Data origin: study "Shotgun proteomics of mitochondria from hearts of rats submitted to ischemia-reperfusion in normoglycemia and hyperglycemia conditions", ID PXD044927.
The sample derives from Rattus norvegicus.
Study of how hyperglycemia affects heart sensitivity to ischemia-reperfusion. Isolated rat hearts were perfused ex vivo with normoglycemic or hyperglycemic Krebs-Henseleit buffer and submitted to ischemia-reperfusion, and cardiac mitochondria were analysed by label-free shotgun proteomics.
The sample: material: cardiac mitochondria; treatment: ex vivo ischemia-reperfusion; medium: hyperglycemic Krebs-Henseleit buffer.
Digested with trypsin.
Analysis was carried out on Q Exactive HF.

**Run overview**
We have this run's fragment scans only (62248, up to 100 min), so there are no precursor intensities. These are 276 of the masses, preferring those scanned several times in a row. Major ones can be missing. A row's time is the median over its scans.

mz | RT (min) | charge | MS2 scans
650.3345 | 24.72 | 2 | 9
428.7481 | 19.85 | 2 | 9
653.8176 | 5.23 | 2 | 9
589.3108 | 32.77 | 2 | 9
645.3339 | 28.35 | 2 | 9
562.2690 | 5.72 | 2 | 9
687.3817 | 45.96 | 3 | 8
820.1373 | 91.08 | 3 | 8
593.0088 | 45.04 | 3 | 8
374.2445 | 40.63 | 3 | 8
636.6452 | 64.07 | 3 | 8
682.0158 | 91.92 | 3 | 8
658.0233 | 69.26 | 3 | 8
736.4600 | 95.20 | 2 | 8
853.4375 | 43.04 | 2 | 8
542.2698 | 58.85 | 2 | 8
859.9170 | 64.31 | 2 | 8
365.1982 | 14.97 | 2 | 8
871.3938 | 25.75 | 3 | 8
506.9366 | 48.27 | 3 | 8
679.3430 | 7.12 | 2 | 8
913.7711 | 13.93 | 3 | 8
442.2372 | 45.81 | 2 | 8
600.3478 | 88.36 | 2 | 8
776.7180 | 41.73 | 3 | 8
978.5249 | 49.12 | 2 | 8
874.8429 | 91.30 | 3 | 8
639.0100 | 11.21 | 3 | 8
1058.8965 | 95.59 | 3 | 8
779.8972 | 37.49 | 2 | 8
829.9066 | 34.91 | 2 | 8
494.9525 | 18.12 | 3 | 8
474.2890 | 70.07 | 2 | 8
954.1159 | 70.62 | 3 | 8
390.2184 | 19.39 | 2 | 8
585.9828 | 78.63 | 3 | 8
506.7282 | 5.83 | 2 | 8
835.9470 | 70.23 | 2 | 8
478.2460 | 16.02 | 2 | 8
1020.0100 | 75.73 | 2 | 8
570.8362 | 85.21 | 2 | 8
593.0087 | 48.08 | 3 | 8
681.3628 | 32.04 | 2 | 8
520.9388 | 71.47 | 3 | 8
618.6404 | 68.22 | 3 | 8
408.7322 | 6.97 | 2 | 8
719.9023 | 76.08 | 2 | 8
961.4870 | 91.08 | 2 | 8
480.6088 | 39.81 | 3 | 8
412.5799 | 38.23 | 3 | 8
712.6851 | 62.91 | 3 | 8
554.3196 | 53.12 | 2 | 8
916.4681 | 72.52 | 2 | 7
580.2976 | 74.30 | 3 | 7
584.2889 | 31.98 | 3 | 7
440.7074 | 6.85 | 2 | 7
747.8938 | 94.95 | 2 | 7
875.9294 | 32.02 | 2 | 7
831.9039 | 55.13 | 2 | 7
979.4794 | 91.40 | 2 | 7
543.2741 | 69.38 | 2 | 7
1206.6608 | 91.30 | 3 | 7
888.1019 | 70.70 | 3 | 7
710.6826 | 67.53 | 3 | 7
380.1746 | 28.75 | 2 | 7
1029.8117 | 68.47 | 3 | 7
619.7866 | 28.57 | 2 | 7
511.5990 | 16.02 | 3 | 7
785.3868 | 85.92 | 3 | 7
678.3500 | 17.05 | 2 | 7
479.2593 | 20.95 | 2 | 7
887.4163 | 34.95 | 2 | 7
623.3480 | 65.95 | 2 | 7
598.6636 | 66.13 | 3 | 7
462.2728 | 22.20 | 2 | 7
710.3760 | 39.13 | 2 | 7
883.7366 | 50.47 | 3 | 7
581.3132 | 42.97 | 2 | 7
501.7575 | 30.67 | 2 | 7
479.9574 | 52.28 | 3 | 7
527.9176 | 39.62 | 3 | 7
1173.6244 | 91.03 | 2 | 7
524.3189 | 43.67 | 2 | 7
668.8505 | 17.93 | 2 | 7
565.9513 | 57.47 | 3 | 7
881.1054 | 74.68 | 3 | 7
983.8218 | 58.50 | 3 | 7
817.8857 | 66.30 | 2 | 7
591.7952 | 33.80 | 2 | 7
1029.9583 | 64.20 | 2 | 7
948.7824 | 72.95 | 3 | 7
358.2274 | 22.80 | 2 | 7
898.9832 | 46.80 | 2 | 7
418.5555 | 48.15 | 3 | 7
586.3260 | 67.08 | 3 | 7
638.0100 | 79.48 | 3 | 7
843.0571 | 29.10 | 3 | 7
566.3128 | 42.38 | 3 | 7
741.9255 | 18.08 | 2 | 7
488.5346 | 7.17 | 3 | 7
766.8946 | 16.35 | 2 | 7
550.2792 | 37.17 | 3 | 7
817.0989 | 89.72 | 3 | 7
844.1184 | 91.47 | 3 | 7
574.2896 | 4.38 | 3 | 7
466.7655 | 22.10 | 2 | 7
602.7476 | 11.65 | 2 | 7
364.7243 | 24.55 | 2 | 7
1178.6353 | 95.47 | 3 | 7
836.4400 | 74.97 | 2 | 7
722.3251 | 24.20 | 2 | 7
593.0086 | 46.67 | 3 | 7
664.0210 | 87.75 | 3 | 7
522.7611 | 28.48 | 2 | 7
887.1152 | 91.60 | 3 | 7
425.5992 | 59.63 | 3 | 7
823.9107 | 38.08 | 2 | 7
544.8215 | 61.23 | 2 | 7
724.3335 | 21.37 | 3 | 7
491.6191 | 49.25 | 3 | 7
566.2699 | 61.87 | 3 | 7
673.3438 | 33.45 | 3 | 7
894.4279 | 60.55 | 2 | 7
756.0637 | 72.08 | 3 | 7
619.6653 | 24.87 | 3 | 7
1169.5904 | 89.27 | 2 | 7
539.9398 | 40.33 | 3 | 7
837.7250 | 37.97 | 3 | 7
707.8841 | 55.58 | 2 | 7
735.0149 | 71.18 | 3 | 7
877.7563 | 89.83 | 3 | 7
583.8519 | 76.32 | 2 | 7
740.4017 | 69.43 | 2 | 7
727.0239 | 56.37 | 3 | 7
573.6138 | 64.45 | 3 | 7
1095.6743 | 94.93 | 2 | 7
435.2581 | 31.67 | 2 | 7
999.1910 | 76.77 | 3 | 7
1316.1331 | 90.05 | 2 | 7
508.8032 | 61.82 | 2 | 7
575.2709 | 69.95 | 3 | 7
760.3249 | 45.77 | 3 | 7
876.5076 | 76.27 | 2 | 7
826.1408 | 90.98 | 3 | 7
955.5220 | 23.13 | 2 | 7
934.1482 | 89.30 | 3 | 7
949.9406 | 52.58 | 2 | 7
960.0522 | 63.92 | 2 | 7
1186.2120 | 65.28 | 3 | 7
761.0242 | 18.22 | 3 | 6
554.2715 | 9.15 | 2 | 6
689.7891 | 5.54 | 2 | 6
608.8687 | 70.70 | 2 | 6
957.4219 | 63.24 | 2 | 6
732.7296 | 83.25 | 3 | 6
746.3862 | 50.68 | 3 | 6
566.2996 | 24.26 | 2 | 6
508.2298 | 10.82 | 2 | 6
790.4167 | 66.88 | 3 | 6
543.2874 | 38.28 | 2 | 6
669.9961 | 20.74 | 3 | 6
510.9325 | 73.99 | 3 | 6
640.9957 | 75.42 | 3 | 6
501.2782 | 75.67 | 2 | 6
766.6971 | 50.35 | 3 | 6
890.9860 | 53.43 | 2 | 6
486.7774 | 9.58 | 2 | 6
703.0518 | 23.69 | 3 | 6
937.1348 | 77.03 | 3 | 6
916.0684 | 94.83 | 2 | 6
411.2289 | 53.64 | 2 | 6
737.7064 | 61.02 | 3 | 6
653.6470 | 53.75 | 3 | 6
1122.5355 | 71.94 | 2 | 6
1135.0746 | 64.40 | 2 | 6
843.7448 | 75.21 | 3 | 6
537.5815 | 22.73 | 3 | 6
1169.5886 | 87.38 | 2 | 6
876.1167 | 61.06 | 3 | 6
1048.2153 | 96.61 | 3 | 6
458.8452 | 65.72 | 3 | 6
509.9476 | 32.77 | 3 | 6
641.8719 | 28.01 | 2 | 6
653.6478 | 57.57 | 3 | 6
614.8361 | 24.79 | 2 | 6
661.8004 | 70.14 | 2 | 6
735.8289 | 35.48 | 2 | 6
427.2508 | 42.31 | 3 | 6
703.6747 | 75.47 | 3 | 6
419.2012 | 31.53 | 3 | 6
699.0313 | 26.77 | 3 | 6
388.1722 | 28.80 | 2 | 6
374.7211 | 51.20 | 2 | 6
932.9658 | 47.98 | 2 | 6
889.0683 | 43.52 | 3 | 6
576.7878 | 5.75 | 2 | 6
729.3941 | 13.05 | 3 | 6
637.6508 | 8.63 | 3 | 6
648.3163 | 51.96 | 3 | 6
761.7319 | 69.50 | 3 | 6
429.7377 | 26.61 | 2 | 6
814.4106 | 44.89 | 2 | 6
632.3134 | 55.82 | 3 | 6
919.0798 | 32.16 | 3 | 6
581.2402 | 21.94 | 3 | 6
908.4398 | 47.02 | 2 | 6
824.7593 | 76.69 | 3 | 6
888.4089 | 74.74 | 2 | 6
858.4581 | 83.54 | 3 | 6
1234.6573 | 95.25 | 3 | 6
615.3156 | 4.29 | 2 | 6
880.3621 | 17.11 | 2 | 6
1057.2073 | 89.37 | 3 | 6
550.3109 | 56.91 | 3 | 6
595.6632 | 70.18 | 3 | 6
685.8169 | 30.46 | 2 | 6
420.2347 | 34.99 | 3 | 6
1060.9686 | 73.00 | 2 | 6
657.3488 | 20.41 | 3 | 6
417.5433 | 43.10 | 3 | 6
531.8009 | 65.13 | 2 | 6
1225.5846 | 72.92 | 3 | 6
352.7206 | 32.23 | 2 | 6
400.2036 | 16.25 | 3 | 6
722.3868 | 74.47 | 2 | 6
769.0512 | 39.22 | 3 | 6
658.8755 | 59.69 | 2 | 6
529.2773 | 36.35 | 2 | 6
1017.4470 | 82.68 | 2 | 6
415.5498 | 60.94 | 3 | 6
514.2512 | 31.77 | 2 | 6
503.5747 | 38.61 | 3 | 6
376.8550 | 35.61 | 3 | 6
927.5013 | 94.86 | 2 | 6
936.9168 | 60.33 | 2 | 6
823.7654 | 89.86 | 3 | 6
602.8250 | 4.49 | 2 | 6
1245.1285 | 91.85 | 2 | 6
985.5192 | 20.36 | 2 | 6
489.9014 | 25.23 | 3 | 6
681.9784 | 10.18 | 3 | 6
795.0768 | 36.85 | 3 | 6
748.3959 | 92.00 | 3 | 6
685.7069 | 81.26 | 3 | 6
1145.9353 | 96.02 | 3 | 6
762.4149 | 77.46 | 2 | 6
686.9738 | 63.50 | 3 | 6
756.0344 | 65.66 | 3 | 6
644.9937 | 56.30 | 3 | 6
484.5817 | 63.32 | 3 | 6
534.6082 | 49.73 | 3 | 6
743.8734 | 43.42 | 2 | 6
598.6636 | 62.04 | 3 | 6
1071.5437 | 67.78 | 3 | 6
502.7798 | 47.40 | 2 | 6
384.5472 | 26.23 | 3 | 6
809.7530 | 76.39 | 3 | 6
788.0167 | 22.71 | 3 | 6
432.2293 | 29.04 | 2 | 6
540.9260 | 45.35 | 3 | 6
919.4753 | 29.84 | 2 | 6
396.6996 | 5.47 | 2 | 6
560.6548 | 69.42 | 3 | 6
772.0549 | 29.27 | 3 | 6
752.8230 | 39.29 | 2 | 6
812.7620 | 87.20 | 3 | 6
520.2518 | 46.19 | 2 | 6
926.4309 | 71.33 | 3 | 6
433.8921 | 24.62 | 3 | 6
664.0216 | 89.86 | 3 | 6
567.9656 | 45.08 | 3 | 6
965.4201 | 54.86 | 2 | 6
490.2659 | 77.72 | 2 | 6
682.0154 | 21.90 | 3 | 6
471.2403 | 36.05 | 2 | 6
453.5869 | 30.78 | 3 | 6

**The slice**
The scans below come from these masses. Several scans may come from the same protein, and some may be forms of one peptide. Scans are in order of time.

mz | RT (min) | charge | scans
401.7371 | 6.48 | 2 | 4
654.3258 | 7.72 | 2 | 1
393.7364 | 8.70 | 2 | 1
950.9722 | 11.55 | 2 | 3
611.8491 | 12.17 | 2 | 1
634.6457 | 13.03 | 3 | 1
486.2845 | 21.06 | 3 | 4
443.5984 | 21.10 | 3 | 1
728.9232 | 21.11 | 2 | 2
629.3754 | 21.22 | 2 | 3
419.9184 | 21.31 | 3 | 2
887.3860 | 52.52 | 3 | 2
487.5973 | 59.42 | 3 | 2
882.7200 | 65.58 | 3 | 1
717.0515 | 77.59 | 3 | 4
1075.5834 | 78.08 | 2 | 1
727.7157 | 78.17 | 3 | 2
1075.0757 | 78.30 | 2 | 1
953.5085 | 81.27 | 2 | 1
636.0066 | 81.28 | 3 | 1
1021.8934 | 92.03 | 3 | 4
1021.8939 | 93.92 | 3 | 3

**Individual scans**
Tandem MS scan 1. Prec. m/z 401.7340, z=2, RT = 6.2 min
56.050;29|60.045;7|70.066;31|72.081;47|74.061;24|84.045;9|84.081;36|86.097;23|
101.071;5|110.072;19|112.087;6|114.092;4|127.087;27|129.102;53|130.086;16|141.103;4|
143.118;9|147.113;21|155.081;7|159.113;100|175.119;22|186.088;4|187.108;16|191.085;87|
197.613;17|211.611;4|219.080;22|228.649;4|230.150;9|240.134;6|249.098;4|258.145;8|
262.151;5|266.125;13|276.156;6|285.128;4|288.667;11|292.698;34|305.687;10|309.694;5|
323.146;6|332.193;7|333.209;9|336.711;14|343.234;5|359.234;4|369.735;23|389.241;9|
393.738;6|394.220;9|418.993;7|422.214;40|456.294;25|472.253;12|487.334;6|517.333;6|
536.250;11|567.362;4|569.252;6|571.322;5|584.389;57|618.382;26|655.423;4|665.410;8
Peak identities:
147.113  y1 +K
487.334  y4 +ALR
584.389  y5 +P
292.698  y5++
655.423  y6 +A
219.080  b2 +M[Oxidation]A
129.102  y1-H2O
130.086  y1-NH3
567.362  y5-NH3
155.081  b2-CH4SO
191.085  a2
369.735  precursor-CH4SO++
240.134  int(APA)
70.066  imm(P)
84.081  imm(K-NH3)
86.097  imm(L/I)
112.087  imm(R-NH3)
Match: M[Oxidation]APALRK, probability 0.98

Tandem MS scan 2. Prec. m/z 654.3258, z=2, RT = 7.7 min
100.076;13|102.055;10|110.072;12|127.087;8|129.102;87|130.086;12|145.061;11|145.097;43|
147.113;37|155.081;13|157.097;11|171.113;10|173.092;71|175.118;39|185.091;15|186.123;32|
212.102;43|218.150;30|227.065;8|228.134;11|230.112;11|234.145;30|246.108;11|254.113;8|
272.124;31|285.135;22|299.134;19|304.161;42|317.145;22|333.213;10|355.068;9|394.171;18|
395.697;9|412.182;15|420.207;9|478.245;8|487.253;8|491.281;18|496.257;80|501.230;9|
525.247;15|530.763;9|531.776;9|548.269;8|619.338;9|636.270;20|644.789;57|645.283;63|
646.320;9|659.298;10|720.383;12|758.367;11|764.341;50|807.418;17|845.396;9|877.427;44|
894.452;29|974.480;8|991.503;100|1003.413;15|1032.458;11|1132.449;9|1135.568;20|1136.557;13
Peak identities:
147.113  y1 +K
234.145  y2 +S
333.213  y3 +V
491.281  y5 +SA
619.338  y6 +Q
720.383  y7 +T
807.418  y8 +S
894.452  y9 +S
991.503  y10 +P
496.257  y10++
1135.568  y12 +GS
173.092  b2 +AT
230.112  b3 +G
317.145  b4 +S
501.230  b6 +PS
129.102  y1-H2O
130.086  y1-NH3
395.697  y8-NH3++
877.427  y9-NH3
974.480  y10-NH3
487.253  y10-H2O++
530.763  y11-H2O++
155.081  b2-H2O
212.102  b3-H2O
299.134  b4-H2O
145.097  a2
145.061  int(GS)
157.097  int(SP-CO)
171.113  int(AV)
185.091  int(SP)
246.108  int(TGS)
254.113  int(SPS-H2O)
272.124  int(SPS)
Match: ATGSPSSTQSAVSK, probability 0.99

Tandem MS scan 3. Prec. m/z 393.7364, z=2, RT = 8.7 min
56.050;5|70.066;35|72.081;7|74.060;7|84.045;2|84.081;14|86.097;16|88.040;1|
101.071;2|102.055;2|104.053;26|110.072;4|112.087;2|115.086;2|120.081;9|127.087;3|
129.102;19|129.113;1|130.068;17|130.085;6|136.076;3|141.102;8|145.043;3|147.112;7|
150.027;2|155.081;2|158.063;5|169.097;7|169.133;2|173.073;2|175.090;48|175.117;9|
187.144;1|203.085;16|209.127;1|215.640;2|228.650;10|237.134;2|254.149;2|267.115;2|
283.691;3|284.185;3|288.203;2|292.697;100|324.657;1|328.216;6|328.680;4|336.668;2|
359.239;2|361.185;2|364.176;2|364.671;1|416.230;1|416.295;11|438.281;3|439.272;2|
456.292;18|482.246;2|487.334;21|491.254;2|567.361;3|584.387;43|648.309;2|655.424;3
Relative to scan 1, this peptide measures about 16.00 Da lighter. Recurring here: that scan's y1, y4, y5, y5++ and y6. Shifted by that mass: scan 1's b2 to 203.085.
Peak identities:
147.112  y1 +K
416.295  y3 +LR
487.334  y4 +A
584.387  y5 +P
292.697  y5++
655.424  y6 +A
328.216  y6++
203.085  b2 +MA
129.102  y1-H2O
130.085  y1-NH3
567.361  y5-NH3
284.185  y5-NH3++
175.090  a2
141.102  int(AP-CO)
169.097  int(AP)
438.281  int(PALR)
70.066  imm(P)
84.081  imm(K-NH3)
86.097  imm(L/I)
104.053  imm(M)
112.087  imm(R-NH3)
129.113  imm(R)
Match: MAPALRK, probability 0.99

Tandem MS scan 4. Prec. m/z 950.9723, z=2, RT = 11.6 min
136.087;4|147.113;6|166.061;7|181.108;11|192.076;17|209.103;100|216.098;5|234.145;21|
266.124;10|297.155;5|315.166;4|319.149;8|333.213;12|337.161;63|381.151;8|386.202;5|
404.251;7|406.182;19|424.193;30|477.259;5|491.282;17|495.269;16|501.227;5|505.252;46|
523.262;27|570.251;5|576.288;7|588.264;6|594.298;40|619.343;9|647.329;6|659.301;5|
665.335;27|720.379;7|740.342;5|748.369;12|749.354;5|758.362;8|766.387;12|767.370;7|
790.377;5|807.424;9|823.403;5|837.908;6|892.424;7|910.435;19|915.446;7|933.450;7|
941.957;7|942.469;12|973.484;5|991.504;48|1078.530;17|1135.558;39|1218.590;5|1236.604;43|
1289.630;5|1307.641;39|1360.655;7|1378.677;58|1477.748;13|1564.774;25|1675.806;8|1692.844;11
Relative to scan 2, the neutral mass is about 593.29 Da heavier. Shared peaks include that scan's y1, y2, y3, y5, y6, y8, y10 and y12. Moved by the same mass: scan 2's b2 to 766.387 (b8 here), b3 to 823.403 (b9 here), b4 to 910.435 (b10 here).
Peak identities:
147.113  y1 +K
234.145  y2 +S
333.213  y3 +V
404.251  y4 +A
491.282  y5 +S
619.343  y6 +Q
807.424  y8 +ST
991.504  y10 +PS
1078.530  y11 +S
1135.558  y12 +G
1236.604  y13 +T
1307.641  y14 +A
1378.677  y15 +A
1477.748  y16 +V
1564.774  y17 +S
1692.844  y18 +Q
915.446  y19++ +H
209.103  b2 +AH
337.161  b3 +Q
424.193  b4 +S
523.262  b5 +V
594.298  b6 +A
665.335  b7 +A
766.387  b8 +T
823.403  b9 +G
910.435  b10 +S
749.354  b16++
1218.590  y13-H2O
1289.630  y14-H2O
1675.806  y18-NH3
319.149  b3-H2O
406.182  b4-H2O
505.252  b5-H2O
576.288  b6-H2O
647.329  b7-H2O
748.369  b8-H2O
892.424  b10-H2O
740.342  b16-H2O++
181.108  a2
495.269  a5
941.957  precursor-H2O++
216.098  int(QS)
266.124  int(HQ)
297.155  int(QSV-H2O)
315.166  int(QSV)
386.202  int(QSVA)
501.227  int(PSSTQ)
588.264  int(PSSTQS)
Match: AHQSVAATGSPSSTQSAVSK, probability 0.99

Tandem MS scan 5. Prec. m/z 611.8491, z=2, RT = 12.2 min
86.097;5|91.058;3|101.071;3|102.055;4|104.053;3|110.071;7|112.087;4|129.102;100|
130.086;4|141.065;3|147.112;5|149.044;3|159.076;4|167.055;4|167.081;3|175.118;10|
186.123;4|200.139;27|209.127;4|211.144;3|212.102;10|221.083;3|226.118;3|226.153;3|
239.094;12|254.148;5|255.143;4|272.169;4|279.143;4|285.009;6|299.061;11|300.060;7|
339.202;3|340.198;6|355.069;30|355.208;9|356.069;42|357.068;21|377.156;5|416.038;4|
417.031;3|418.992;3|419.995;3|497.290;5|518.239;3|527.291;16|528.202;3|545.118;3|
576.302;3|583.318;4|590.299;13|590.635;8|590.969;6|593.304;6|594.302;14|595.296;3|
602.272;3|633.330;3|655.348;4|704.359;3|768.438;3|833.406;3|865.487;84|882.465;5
Peak identities:
175.118  y1 +R
272.169  y2 +P
527.291  y5 +PSA
655.348  y6 +Q
768.438  y7 +L
865.487  y8 +P
497.290  y9++ +K
159.076  b2 +GT
255.143  y2-NH3
141.065  b2-H2O
212.102  b3-H2O
340.198  b4-H2O
339.202  int(PLQ)
86.097  imm(L/I)
101.071  imm(Q)
112.087  imm(R-NH3)
Match: GTAKPLQPSAPR, probability 0.99

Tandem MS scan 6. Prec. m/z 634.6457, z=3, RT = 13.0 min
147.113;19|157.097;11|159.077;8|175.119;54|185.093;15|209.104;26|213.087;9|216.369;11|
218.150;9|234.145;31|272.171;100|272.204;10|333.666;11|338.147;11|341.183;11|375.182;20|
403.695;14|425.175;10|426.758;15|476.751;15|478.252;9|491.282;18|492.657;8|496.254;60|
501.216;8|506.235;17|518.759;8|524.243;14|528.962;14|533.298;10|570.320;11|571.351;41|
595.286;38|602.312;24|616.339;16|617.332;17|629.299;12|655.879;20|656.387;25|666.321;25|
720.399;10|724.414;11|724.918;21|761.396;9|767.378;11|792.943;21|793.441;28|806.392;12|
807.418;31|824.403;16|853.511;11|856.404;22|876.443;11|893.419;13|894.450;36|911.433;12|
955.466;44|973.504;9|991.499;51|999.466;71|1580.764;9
Compared with scan 4, the neutral mass is about 0.99 Da heavier. The peaks in common include scan 4's b2, y1, y2, y5, y8 and y10. Moved by the same mass: scan 4's b3 to 338.147, b4 to 425.175, b5 to 524.243, b6 to 595.286, b7 to 666.321.
Peak identities:
147.113  y1 +K
234.145  y2 +S
491.282  y5 +SAV
720.399  y7 +TQ
807.418  y8 +S
894.450  y9 +S
991.499  y10 +P
496.254  y10++
209.104  b2 +AH
338.147  b3 +Q[Deamidated]
425.175  b4 +S
524.243  b5 +V
595.286  b6 +A
666.321  b7 +A
333.666  b7++
767.378  b8 +T
824.403  b9 +G
911.433  b10 +S
602.312  y6-NH3
876.443  y9-H2O
973.504  y10-H2O
506.235  b5-H2O
375.182  b8-H2O++
806.392  b9-H2O
403.695  b9-H2O++
893.419  b10-H2O
157.097  int(SP-CO)
159.077  int(TG)
185.093  int(SP)
Match: AHQ[Deamidated]SVAATGSPSSTQSAVSK, probability 0.99

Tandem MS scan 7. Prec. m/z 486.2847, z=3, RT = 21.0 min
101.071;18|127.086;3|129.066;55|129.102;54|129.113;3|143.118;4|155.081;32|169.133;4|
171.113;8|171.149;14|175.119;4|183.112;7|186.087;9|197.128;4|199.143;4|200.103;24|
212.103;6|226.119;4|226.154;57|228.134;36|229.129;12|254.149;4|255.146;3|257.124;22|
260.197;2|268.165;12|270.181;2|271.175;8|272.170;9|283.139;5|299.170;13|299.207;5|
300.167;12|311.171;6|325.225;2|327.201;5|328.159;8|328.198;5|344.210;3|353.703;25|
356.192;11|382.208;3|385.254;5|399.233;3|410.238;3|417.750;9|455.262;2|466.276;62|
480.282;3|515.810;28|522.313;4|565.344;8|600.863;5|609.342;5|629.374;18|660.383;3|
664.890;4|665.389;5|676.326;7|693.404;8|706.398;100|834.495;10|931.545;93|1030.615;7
Peak identities:
175.119  y1 +R
272.170  y2 +P
385.254  y3 +L
522.313  y4 +H
609.342  y5 +S
706.398  y6 +P
353.703  y6++
834.495  y7 +K
417.750  y7++
931.545  y8 +P
466.276  y8++
1030.615  y9 +V
515.810  y9++
565.344  y10++ +V
600.863  y11++ +A
629.374  y12++ +G
664.890  y13++ +A
693.404  y14++ +G
129.066  b2 +AG
200.103  b3 +A
257.124  b4 +G
328.159  b5 +A
255.146  y2-NH3
101.071  a2
229.129  a4
300.167  a5
480.282  precursor-H2O+++
143.118  int(AV-CO)
169.133  int(VP-CO)
171.113  int(AV)
171.149  int(VV-CO)
186.087  int(GAG)
197.128  int(VP)
199.143  int(VV)
226.154  int(PK)
228.134  int(GAV)
270.181  int(AVV)
299.170  int(AGAV)
325.225  int(VPK)
327.201  int(GAVV)
410.238  int(PKPS)
660.383  int(PKPSHL)
129.113  imm(R)
665.389  y13++ iso1
Match: AGAGAVVPKPSHLPR, probability 0.99

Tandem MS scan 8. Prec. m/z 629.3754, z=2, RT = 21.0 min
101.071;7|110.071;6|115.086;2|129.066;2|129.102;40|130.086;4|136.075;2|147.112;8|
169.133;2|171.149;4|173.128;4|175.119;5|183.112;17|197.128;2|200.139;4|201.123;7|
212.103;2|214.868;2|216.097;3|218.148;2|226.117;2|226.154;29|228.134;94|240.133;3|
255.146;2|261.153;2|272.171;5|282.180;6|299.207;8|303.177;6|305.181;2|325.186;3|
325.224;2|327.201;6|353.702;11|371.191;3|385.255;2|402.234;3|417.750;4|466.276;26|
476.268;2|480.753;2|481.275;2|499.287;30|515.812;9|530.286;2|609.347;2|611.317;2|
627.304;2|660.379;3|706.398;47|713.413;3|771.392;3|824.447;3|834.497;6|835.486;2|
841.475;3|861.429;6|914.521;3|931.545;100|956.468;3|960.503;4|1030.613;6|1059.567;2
Relative to scan 7, the neutral mass is about 199.10 Da lighter. Shared peaks include that scan's y6, y6++, y7, y7++, y8, y8++, y9 and y9++. Shifted by that mass: that scan's b5 to 129.066 (b2 here).
Peak identities:
175.119  y1 +R
272.171  y2 +P
385.255  y3 +L
609.347  y5 +SH
706.398  y6 +P
353.702  y6++
834.497  y7 +K
417.750  y7++
931.545  y8 +P
466.276  y8++
1030.613  y9 +V
515.812  y9++
129.066  b2 +GA
228.134  b3 +V
327.201  b4 +V
255.146  y2-NH3
914.521  y8-NH3
101.071  a2
200.139  a3
299.207  a4
169.133  int(VP-CO)
197.128  int(VP)
226.154  int(PK)
325.224  int(VPK)
660.379  int(PKPSHL)
110.071  imm(H)
Match: GAVVPKPSHLPR, probability 0.99

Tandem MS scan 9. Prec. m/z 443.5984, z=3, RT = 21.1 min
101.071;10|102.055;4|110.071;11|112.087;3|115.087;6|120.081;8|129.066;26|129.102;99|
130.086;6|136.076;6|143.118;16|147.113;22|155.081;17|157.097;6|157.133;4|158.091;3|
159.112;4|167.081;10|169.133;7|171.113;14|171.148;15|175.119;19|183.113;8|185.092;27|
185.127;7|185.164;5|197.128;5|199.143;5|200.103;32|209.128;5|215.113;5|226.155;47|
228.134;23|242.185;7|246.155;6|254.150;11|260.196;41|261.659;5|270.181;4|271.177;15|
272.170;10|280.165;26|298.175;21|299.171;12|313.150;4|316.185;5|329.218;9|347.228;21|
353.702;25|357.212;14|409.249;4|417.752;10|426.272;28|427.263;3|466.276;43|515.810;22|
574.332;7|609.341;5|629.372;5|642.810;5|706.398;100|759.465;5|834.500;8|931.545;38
Compared with scan 8, this peptide measures about 71.04 Da heavier. Shared peaks include scan 8's y5, y6, y6++, y7, y7++, y8, y8++ and y9++. Moved by the same mass: scan 8's b2 to 200.103 (b3 here), b3 to 299.171 (b4 here).
Peak identities:
175.119  y1 +R
272.170  y2 +P
261.659  y4++ +HL
609.341  y5 +S
706.398  y6 +P
353.702  y6++
834.500  y7 +K
417.752  y7++
931.545  y8 +P
466.276  y8++
515.810  y9++ +V
629.372  y12++ +GAV
129.066  b2 +AG
200.103  b3 +A
299.171  b4 +V
158.091  y1-NH3
101.071  a2
271.177  a4
228.134  int(GAV)
270.181  int(AVV)
110.071  imm(H)
112.087  imm(R-NH3)
Match: AGAVVPKPSHLPR, probability 0.99

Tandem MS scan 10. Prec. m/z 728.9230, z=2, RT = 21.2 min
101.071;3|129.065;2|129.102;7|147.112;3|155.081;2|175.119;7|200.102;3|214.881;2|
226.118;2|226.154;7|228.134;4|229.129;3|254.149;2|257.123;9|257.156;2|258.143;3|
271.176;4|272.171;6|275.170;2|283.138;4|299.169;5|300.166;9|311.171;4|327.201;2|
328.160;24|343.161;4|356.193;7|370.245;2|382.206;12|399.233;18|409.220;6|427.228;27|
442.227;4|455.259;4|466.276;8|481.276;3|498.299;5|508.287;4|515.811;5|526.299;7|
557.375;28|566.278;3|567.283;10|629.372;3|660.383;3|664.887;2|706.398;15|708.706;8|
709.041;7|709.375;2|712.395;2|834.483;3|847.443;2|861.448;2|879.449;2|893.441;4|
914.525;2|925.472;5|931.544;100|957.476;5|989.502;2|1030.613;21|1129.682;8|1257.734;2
Same neutral mass as scan 7, at another charge and at about the same time. The peaks in common include that scan's y2, y6, y8, y8++, y9, y9++, y12++ and y13++.
Peak identities:
175.119  y1 +R
272.171  y2 +P
706.398  y6
931.544  y8 +PK
466.276  y8++
1030.613  y9 +V
515.811  y9++
1129.682  y10 +V
1257.734  y12 +GA
629.372  y12++
664.887  y13++ +A
129.065  b2 +AG
200.102  b3 +A
257.123  b4 +G
328.160  b5 +A
427.228  b6 +V
526.299  b7 +V
914.525  y8-NH3
409.220  b6-H2O
508.287  b7-H2O
101.071  a2
229.129  a4
300.166  a5
399.233  a6
498.299  a7
226.154  int(PK)
228.134  int(GAV)
299.169  int(AGAV)
327.201  int(GAVV)
660.383  int(PKPSHL)
Match: AGAGAVVPKPSHLPR, probability 0.99

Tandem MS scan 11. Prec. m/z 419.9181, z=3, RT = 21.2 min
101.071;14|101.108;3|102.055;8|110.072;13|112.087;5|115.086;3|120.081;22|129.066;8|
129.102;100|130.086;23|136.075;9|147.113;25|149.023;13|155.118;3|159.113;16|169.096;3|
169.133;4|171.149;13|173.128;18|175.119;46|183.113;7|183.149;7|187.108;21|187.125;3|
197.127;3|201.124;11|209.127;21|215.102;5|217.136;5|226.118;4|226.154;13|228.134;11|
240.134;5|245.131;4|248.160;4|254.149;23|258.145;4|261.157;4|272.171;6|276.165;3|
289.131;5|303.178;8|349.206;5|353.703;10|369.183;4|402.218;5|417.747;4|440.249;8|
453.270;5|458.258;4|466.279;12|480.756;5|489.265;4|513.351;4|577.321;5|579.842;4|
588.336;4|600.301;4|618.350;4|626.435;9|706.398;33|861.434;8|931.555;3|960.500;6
Same neutral mass as scan 8, at another charge and at about the same time. Recurring here: that scan's b2, b3, y1, y2, y6, y6++, y7++ and y8++.
Peak identities:
175.119  y1 +R
272.171  y2 +P
706.398  y6
353.703  y6++
417.747  y7++ +K
466.279  y8++ +P
129.066  b2 +GA
228.134  b3 +V
101.071  a2
101.108  imm(K)
110.072  imm(H)
112.087  imm(R-NH3)
Match: GAVVPKPSHLPR, probability 0.99

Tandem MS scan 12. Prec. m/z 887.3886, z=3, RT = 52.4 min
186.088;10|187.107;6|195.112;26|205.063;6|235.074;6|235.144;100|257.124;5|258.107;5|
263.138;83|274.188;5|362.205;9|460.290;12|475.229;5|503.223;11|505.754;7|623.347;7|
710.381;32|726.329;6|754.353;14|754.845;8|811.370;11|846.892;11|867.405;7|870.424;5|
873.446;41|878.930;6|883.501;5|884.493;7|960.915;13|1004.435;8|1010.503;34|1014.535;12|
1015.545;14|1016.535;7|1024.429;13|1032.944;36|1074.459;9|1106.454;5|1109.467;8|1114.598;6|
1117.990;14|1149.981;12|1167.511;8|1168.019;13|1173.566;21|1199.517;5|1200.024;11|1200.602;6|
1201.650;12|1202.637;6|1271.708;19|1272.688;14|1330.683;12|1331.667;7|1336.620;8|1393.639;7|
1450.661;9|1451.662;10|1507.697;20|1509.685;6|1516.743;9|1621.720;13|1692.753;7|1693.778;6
Peak identities:
274.188  y2 +VR
460.290  y4 +SV
623.347  y5 +Y
710.381  y6 +S
873.446  y7 +Y
1010.503  y8 +H
505.754  y8++
1173.566  y9 +Y
1336.620  y10 +Y
1393.639  y11 +G
1450.661  y12 +G
1507.697  y13 +G
754.353  y13++
1621.720  y14 +N
811.370  y14++
1692.753  y15 +A
846.892  y15++
960.915  y16++ +C[Nethylmaleimide]
1004.435  y17++ +S
1032.944  y18++ +G
1106.454  y19++ +M[Oxidation]
1149.981  y20++ +S
1199.517  y21++ +V
263.138  b2 +YV
362.205  b3 +V
1024.429  y18-NH3++
1074.459  y19-CH4SO++
1167.511  y21-CH4SO++
235.144  a2
186.088  int(AN)
187.107  int(VS)
205.063  int(M[Oxidation]G)
235.074  int(SM[Oxidation])
1168.019  y21-CH4SO++ iso1
1200.024  y21++ iso1
1451.662  y12 iso1
Match: YVVSM[Oxidation]GSC[Nethylmaleimide]ANGGGYYHYSYSVVR, probability 0.99

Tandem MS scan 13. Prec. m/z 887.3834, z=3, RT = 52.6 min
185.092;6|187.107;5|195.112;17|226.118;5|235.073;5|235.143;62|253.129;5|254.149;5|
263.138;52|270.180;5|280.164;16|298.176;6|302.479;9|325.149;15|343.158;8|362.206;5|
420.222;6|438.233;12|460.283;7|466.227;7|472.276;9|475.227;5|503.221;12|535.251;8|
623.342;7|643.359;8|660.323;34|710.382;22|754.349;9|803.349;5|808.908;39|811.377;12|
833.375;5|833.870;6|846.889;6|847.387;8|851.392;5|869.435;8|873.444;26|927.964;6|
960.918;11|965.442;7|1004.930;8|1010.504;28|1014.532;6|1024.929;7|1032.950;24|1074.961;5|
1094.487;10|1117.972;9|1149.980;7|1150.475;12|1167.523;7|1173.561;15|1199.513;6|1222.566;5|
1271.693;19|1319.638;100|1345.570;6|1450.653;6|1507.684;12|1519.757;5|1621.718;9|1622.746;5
The same precursor as scan 12 and at about the same time. Recurring here: that scan's y13++, y14, y14++, y15++, y16++, y18++, y20++ and y21++.
Peak identities:
460.283  y4
623.342  y5 +Y
710.382  y6 +S
873.444  y7 +Y
1010.504  y8 +H
1173.561  y9 +Y
1450.653  y12 +GGY
1507.684  y13 +G
754.349  y13++
1621.718  y14 +N
811.377  y14++
846.889  y15++ +A
960.918  y16++ +C[Nethylmaleimide]
1032.950  y18++ +GS
1149.980  y20++ +SM[Oxidation]
1199.513  y21++ +V
263.138  b2 +YV
362.206  b3 +V
1117.972  y20-CH4SO++
235.143  a2
847.387  y15++ iso1
1150.475  y20++ iso1
Match: YVVSM[Oxidation]GSC[Nethylmaleimide]ANGGGYYHYSYSVVR, probability 0.90
Likely co-fragmented peptide: SAPSIPKENFSC[Nethylmaleimide]LTR, 2+, precursor 887.94. Ions: b4 343.158, y7 965.442, y8 1094.487, y10 1319.638, y12 1519.757

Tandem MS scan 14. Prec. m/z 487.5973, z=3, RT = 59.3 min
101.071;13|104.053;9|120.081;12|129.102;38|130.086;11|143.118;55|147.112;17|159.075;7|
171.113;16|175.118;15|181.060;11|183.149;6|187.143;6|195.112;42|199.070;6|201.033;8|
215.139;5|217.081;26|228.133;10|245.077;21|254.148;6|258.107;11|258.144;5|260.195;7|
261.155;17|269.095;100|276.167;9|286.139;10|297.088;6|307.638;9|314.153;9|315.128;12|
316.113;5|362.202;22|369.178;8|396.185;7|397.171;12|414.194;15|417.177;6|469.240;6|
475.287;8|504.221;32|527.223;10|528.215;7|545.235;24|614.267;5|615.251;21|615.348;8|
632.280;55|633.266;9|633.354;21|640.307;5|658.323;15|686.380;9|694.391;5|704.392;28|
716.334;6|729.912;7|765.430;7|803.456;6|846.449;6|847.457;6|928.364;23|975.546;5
Peak identities:
147.112  y1 +K
261.155  y2 +N
362.202  y3 +T
475.287  y4 +L
633.354  y6 +GT
704.392  y7 +A
803.456  y8 +V
315.128  b3 +QAD
414.194  b4 +V
545.235  b5 +M
658.323  b6 +I
129.102  y1-H2O
130.086  y1-NH3
615.348  y6-H2O
686.380  y7-H2O
396.185  b4-H2O
397.171  b4-NH3
527.223  b5-H2O
528.215  b5-NH3
640.307  b6-H2O
101.071  a1
228.133  int(VAG)
286.139  int(ADV)
417.177  int(ADVM)
104.053  imm(M)
Match: QADVMIVAGTLTNK, probability 0.99

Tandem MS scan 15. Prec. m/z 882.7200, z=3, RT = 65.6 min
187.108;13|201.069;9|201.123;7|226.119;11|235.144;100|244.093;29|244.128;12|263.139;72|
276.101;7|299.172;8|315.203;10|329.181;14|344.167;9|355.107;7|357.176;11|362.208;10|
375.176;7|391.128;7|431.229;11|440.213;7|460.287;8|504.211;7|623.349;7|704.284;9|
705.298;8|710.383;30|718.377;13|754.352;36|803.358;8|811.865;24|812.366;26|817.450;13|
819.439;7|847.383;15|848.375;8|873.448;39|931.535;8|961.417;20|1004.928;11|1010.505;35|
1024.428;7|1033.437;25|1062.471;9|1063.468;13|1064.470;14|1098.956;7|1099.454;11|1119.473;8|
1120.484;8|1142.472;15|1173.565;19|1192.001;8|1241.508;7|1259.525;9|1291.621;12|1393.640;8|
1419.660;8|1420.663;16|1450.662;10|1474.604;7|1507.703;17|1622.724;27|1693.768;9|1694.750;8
Peak identities:
460.287  y4
623.349  y5 +Y
710.383  y6 +S
873.448  y7 +Y
1010.505  y8 +H
1173.565  y9 +Y
1393.640  y11 +GY
1450.662  y12 +G
1507.703  y13 +G
754.352  y13++
1622.724  y14 +N[Deamidated]
811.865  y14++
1693.768  y15 +A
847.383  y15++
961.417  y16++ +C[Nethylmaleimide]
1004.928  y17++ +S
1033.437  y18++ +G
1098.956  y19++ +M
1142.472  y20++ +S
1192.001  y21++ +V
263.139  b2 +YV
362.208  b3 +V
803.358  y14-NH3++
1024.428  y18-H2O++
431.229  b4-H2O
235.144  a2
187.108  int(VS)
244.093  int(AN[Deamidated]G)
276.101  int(SMG)
812.366  y14++ iso1
1099.454  y19++ iso1
Match: YVVSMGSC[Nethylmaleimide]AN[Deamidated]GGGYYHYSYSVVR as its M+1 isotope, probability 0.90

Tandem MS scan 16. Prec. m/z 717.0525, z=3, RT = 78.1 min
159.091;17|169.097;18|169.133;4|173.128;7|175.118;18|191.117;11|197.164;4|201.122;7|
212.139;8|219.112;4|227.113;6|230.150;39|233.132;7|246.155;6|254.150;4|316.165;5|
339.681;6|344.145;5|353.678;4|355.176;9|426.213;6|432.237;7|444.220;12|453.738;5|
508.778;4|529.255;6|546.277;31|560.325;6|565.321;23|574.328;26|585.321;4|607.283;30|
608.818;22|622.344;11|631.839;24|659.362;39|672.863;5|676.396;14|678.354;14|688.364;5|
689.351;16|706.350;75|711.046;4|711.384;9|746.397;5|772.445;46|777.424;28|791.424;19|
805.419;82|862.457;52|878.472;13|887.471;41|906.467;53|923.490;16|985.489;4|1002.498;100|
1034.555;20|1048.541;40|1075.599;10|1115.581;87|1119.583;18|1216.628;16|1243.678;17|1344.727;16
Peak identities:
175.118  y1 +R
246.155  y2 +A
432.237  y3 +W
546.277  y4 +N
659.362  y5 +I
772.445  y6 +L
887.471  y7 +D
1002.498  y8 +D
1115.581  y9 +L
1243.678  y10 +K
622.344  y10++
1344.727  y11 +T
672.863  y11++
444.220  b4
607.283  b5 +Y
706.350  b6 +V
353.678  b6++
805.419  b7 +V
906.467  b8 +T
453.738  b8++
1034.555  b9 +K
574.328  b10++ +L
631.839  b11++ +D
689.351  b12++ +D
529.255  y4-NH3
227.113  b2-NH3
426.213  b4-H2O
508.778  b9-H2O++
565.321  b10-H2O++
678.354  a6
777.424  a7
878.472  a8
711.046  precursor-H2O+++
173.128  int(VT-CO)
201.122  int(VT)
212.139  int(TK-H2O)
230.150  int(TK)
344.145  int(LDD)
159.091  imm(W)
711.384  precursor-H2O+++ iso1
Match: SRAEYVVTKLDDLINWAR, probability 0.99
Likely co-fragmented peptide: AFPAWADTSILSR, 2+, precursor 717.87. Ions: b2 219.112, b3 316.165, y6 676.396, y7 791.424, y8 862.457, y9 1048.541, y10 1119.583, y11 1216.628

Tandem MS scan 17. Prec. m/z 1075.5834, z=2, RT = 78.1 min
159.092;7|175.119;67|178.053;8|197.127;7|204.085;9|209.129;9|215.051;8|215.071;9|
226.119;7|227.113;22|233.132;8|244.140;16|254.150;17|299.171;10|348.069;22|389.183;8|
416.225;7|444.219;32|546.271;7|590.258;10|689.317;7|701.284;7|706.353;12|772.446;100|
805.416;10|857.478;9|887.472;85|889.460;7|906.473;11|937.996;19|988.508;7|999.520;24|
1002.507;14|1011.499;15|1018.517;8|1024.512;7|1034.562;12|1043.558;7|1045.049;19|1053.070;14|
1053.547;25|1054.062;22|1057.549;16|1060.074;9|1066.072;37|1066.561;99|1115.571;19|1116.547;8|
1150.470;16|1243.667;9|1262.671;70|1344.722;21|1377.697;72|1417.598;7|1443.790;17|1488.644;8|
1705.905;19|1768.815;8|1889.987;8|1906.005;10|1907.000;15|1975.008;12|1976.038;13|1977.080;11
Peak identities:
175.119  y1 +R
546.271  y4 +NWA
772.446  y6 +LI
887.472  y7 +D
1002.507  y8 +D
1115.571  y9 +L
1243.667  y10 +K
1344.722  y11 +T
1443.790  y12 +V
1705.905  y14 +YV
1906.005  y16 +AE
244.140  b2 +SR
444.219  b4 +AE
706.353  b6 +YV
805.416  b7 +V
906.473  b8 +T
1034.562  b9 +K
1262.671  b11 +LD
1377.697  b12 +D
1975.008  b17
227.113  b2-NH3
590.258  b5-NH3
689.317  b6-NH3
416.225  a4
1066.072  precursor-H2O++
1066.561  precursor-NH3++
159.092  imm(W)
1907.000  y16 iso1
Match: SRAEYVVTKLDDLINWAR as its M+1 isotope, probability 0.99

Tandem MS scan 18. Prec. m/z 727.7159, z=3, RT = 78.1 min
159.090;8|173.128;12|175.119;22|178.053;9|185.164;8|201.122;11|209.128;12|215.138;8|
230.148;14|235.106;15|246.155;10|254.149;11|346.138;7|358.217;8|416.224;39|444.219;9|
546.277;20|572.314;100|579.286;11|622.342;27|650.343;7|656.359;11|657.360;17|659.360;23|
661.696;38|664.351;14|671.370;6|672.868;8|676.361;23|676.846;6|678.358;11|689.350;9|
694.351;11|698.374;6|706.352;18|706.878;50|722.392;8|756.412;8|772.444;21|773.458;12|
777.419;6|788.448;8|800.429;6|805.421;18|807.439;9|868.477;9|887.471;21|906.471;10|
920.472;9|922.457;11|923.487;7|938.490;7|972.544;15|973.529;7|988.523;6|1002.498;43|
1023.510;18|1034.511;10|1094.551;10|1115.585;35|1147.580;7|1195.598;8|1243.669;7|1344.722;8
Peak identities: none
Match: unidentified

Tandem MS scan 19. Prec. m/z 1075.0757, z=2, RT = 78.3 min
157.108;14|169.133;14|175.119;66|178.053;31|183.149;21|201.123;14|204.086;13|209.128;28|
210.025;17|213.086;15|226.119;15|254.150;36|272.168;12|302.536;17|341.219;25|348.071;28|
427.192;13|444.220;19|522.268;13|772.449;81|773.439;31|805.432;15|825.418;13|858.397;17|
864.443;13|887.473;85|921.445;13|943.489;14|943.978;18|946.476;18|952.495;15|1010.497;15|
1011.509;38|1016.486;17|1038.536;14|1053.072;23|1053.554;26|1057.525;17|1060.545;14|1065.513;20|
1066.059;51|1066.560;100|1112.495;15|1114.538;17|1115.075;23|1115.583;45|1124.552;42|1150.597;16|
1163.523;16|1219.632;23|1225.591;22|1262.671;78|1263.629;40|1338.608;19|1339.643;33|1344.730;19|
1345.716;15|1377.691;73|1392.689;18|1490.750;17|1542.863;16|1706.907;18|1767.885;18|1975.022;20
The same neutral mass as scan 16, at another charge and at about the same time. Shared peaks include scan 16's b4, b7, y1, y6, y7, y9 and y11.
Peak identities:
175.119  y1 +R
772.449  y6
887.473  y7 +D
1115.583  y9 +LD
1344.730  y11 +TK
1542.863  y13 +VV
444.220  b4
805.432  b7 +YVV
1262.671  b11
1377.691  b12 +D
952.495  b16++
1975.022  b17 +A
157.108  y1-H2O
427.192  b4-NH3
943.489  b16-H2O++
943.978  b16-NH3++
1066.059  precursor-H2O++
1066.560  precursor-NH3++
201.123  int(VT)
341.219  int(LIN)
Match: SRAEYVVTKLDDLINWAR, probability 0.90

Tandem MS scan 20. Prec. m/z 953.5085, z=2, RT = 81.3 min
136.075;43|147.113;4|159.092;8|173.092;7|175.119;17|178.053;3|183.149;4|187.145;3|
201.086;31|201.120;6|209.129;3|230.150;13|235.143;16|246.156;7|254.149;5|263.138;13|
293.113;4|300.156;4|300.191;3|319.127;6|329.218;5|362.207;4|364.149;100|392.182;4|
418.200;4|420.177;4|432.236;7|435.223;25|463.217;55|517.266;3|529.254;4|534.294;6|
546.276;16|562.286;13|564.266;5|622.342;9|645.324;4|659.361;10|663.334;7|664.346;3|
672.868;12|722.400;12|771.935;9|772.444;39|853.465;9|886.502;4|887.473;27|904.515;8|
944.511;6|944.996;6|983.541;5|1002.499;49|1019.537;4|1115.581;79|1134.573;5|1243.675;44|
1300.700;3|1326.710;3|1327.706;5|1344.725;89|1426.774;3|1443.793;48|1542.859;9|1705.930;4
Relative to scan 16, this peptide measures about 243.13 Da lighter. Recurring here: that scan's y6, y7, y8, y9, y10, y10++, y11 and y11++. Shifted by that mass: scan 16's b4 to 201.086 (b2 here), b5 to 364.149 (b3 here), b6 to 463.217 (b4 here), b7 to 562.286 (b5 here), b8 to 663.334 (b6 here).
Peak identities:
175.119  y1 +R
246.156  y2 +A
432.236  y3 +W
546.276  y4 +N
659.361  y5 +I
772.444  y6 +L
887.473  y7 +D
1002.499  y8 +D
1115.581  y9 +L
1243.675  y10 +K
622.342  y10++
1344.725  y11 +T
672.868  y11++
1443.793  y12 +V
722.400  y12++
1542.859  y13 +V
771.935  y13++
1705.930  y14 +Y
853.465  y14++
201.086  b2 +AE
364.149  b3 +Y
463.217  b4 +V
562.286  b5 +V
663.334  b6 +T
904.515  b8 +KL
1019.537  b9 +D
1134.573  b10 +D
529.254  y4-NH3
1326.710  y11-H2O
1327.706  y11-NH3
664.346  y11-NH3++
1426.774  y12-NH3
645.324  b6-H2O
886.502  b8-H2O
173.092  a2
435.223  a4
534.294  a5
944.996  precursor-NH3++
230.150  int(TK)
235.143  int(YV-CO)
263.138  int(YV)
293.113  int(EY)
300.191  int(VVT)
329.218  int(VTK)
362.207  int(YVV)
392.182  int(EYV)
136.075  imm(Y)
159.092  imm(W)
Match: AEYVVTKLDDLINWAR, probability 0.99

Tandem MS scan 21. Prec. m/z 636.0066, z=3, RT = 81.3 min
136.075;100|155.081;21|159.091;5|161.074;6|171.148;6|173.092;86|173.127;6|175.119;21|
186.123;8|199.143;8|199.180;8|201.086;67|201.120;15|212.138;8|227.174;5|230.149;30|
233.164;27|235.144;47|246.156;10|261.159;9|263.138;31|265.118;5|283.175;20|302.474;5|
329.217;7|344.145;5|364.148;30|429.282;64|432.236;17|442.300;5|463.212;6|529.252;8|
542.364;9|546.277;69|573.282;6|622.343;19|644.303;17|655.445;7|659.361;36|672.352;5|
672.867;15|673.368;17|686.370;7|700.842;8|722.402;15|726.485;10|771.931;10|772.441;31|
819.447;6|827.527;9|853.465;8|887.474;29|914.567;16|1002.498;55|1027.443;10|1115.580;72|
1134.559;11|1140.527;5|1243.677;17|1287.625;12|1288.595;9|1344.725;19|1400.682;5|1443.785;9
Same neutral mass as scan 20, at another charge and at about the same time. Recurring here: scan 20's y10, y10++, y11, y11++, y12, y12++, y13++ and y14++.
Peak identities:
175.119  y1 +R
246.156  y2 +A
432.236  y3 +W
546.277  y4 +N
659.361  y5 +I
772.441  y6 +L
887.474  y7 +D
1002.498  y8 +D
1115.580  y9 +L
1243.677  y10 +K
622.343  y10++
1344.725  y11 +T
672.867  y11++
1443.785  y12 +V
722.402  y12++
771.931  y13++ +V
853.465  y14++ +Y
201.086  b2 +AE
364.148  b3 +Y
463.212  b4 +V
1134.559  b10
529.252  y4-NH3
672.352  b12-NH3++
173.092  a2
171.148  int(VV-CO)
199.143  int(VV)
199.180  int(LI-CO)
212.138  int(TK-H2O)
227.174  int(LI)
230.149  int(TK)
235.144  int(YV-CO)
263.138  int(YV)
329.217  int(VTK)
344.145  int(LDD)
442.300  int(VTKL)
136.075  imm(Y)
159.091  imm(W)
673.368  y11++ iso1
Match: AEYVVTKLDDLINWAR, probability 0.99

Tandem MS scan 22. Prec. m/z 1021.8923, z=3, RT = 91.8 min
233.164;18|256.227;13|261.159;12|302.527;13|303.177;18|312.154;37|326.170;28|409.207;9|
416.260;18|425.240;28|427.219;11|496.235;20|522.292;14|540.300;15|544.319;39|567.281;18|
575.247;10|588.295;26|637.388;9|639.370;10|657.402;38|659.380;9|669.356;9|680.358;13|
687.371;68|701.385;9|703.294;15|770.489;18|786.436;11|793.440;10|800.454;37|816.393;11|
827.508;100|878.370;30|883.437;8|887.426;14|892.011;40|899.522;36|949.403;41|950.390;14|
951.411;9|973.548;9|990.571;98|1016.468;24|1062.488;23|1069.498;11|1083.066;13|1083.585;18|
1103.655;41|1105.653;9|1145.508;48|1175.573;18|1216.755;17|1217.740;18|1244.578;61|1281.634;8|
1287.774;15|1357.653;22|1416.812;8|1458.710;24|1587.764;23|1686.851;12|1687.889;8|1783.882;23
Peak identities:
303.177  y2 +QR
416.260  y3 +L
544.319  y4 +Q
657.402  y5 +L
770.489  y6 +I
827.508  y7 +G
990.571  y8 +Y
1103.655  y9 +L
1287.774  y11 +AL
1416.812  y12 +E
892.011  y16++
1083.066  y19++ +PGC[Nethylmaleimide]
637.388  b6
800.454  b7 +Y
899.522  b8 +V
973.548  y8-NH3
786.436  y14-NH3++
312.154  int(PVD)
425.240  int(PVDI)
496.235  int(PPTAE)
687.371  int(PVDIYV)
Match: IVPVDIYVPGC[Nethylmaleimide]PPTAEALLYGILQLQR, probability 0.99

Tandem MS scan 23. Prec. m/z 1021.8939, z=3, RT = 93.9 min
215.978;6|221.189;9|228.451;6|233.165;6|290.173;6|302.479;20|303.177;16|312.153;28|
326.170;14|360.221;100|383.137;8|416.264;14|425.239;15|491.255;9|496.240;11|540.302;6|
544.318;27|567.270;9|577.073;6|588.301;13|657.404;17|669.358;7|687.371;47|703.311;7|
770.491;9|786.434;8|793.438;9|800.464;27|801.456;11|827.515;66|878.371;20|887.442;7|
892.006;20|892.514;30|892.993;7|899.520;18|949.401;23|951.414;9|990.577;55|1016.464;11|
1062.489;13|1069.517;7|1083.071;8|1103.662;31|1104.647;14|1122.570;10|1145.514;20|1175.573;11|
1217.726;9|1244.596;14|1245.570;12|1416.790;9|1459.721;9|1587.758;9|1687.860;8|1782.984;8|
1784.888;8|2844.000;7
Same precursor as scan 22, but 2 min later. The peaks in common include scan 22's y4, y5, y6, y7, y8, y9, y16++ and y19++.
Peak identities:
303.177  y2 +QR
416.264  y3 +L
544.318  y4 +Q
657.404  y5 +L
770.491  y6 +I
827.515  y7 +G
990.577  y8 +Y
1103.662  y9 +L
1782.984  y16
892.006  y16++
1083.071  y19++ +PGC[Nethylmaleimide]
800.464  b7
899.520  b8 +V
786.434  y14-NH3++
312.153  int(PVD)
383.137  int(PGC[Nethylmaleimide])
425.239  int(PVDI)
496.240  int(PPTAE)
588.301  int(PVDIY)
687.371  int(PVDIYV)
892.514  y16++ iso1
Match: IVPVDIYVPGC[Nethylmaleimide]PPTAEALLYGILQLQR, probability 0.80; alternatively IVPVDYIVPGC[Nethylmaleimide]PPTAEALLYGILQLQR, probability 0.10
These differ by one swap of neighbours.

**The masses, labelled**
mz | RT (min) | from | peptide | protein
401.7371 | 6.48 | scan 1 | M[Oxidation]APALRK | Ndufs7
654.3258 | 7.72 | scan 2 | ATGSPSSTQSAVSK | Ndufs7
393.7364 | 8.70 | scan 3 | MAPALRK | Ndufs7
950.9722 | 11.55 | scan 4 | AHQSVAATGSPSSTQSAVSK | Ndufs7
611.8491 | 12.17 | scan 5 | GTAKPLQPSAPR | Mvp
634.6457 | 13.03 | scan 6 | AHQ[Deamidated]SVAATGSPSSTQSAVSK | Ndufs7
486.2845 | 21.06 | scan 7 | AGAGAVVPKPSHLPR | Ndufs7
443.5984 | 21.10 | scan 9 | AGAVVPKPSHLPR | Ndufs7
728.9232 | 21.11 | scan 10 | AGAGAVVPKPSHLPR | Ndufs7
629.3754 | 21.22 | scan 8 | GAVVPKPSHLPR | Ndufs7
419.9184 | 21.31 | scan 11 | GAVVPKPSHLPR | Ndufs7
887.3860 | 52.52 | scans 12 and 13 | YVVSM[Oxidation]GSC[Nethylmaleimide]ANGGGYYHYSYSVVR | Ndufs7
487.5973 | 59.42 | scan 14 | QADVMIVAGTLTNK | Ndufs7
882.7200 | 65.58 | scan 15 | YVVSMGSC[Nethylmaleimide]AN[Deamidated]GGGYYHYSYSVVR as its M+1 isotope | Ndufs7
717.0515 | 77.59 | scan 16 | SRAEYVVTKLDDLINWAR | Ndufs7
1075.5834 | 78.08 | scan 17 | SRAEYVVTKLDDLINWAR as its M+1 isotope | Ndufs7
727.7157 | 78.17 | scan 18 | not assigned | -
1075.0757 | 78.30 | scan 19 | SRAEYVVTKLDDLINWAR | Ndufs7
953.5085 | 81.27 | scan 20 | AEYVVTKLDDLINWAR | Ndufs7
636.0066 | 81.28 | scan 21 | AEYVVTKLDDLINWAR | Ndufs7
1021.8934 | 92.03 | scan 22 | IVPVDIYVPGC[Nethylmaleimide]PPTAEALLYGILQLQR | Ndufs7
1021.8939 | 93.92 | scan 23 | IVPVDIYVPGC[Nethylmaleimide]PPTAEALLYGILQLQR (uncertain) | Ndufs7, if the peptide is right

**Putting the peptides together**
- Scans 1, 2, 3, 4, 6, 7, 8, 9, 10, 11, 12, 13, 14, 15, 16, 17, 19, 20, 21 and 22: 11 peptides of NADH dehydrogenase [ubiquinone] iron-sulfur protein 7, mitochondrial (Ndufs7, A6K8N6). These scans cover residues 28-80, 121-141, 151-173 and 178-204 of its 218 residues. Scan 23 may belong here too.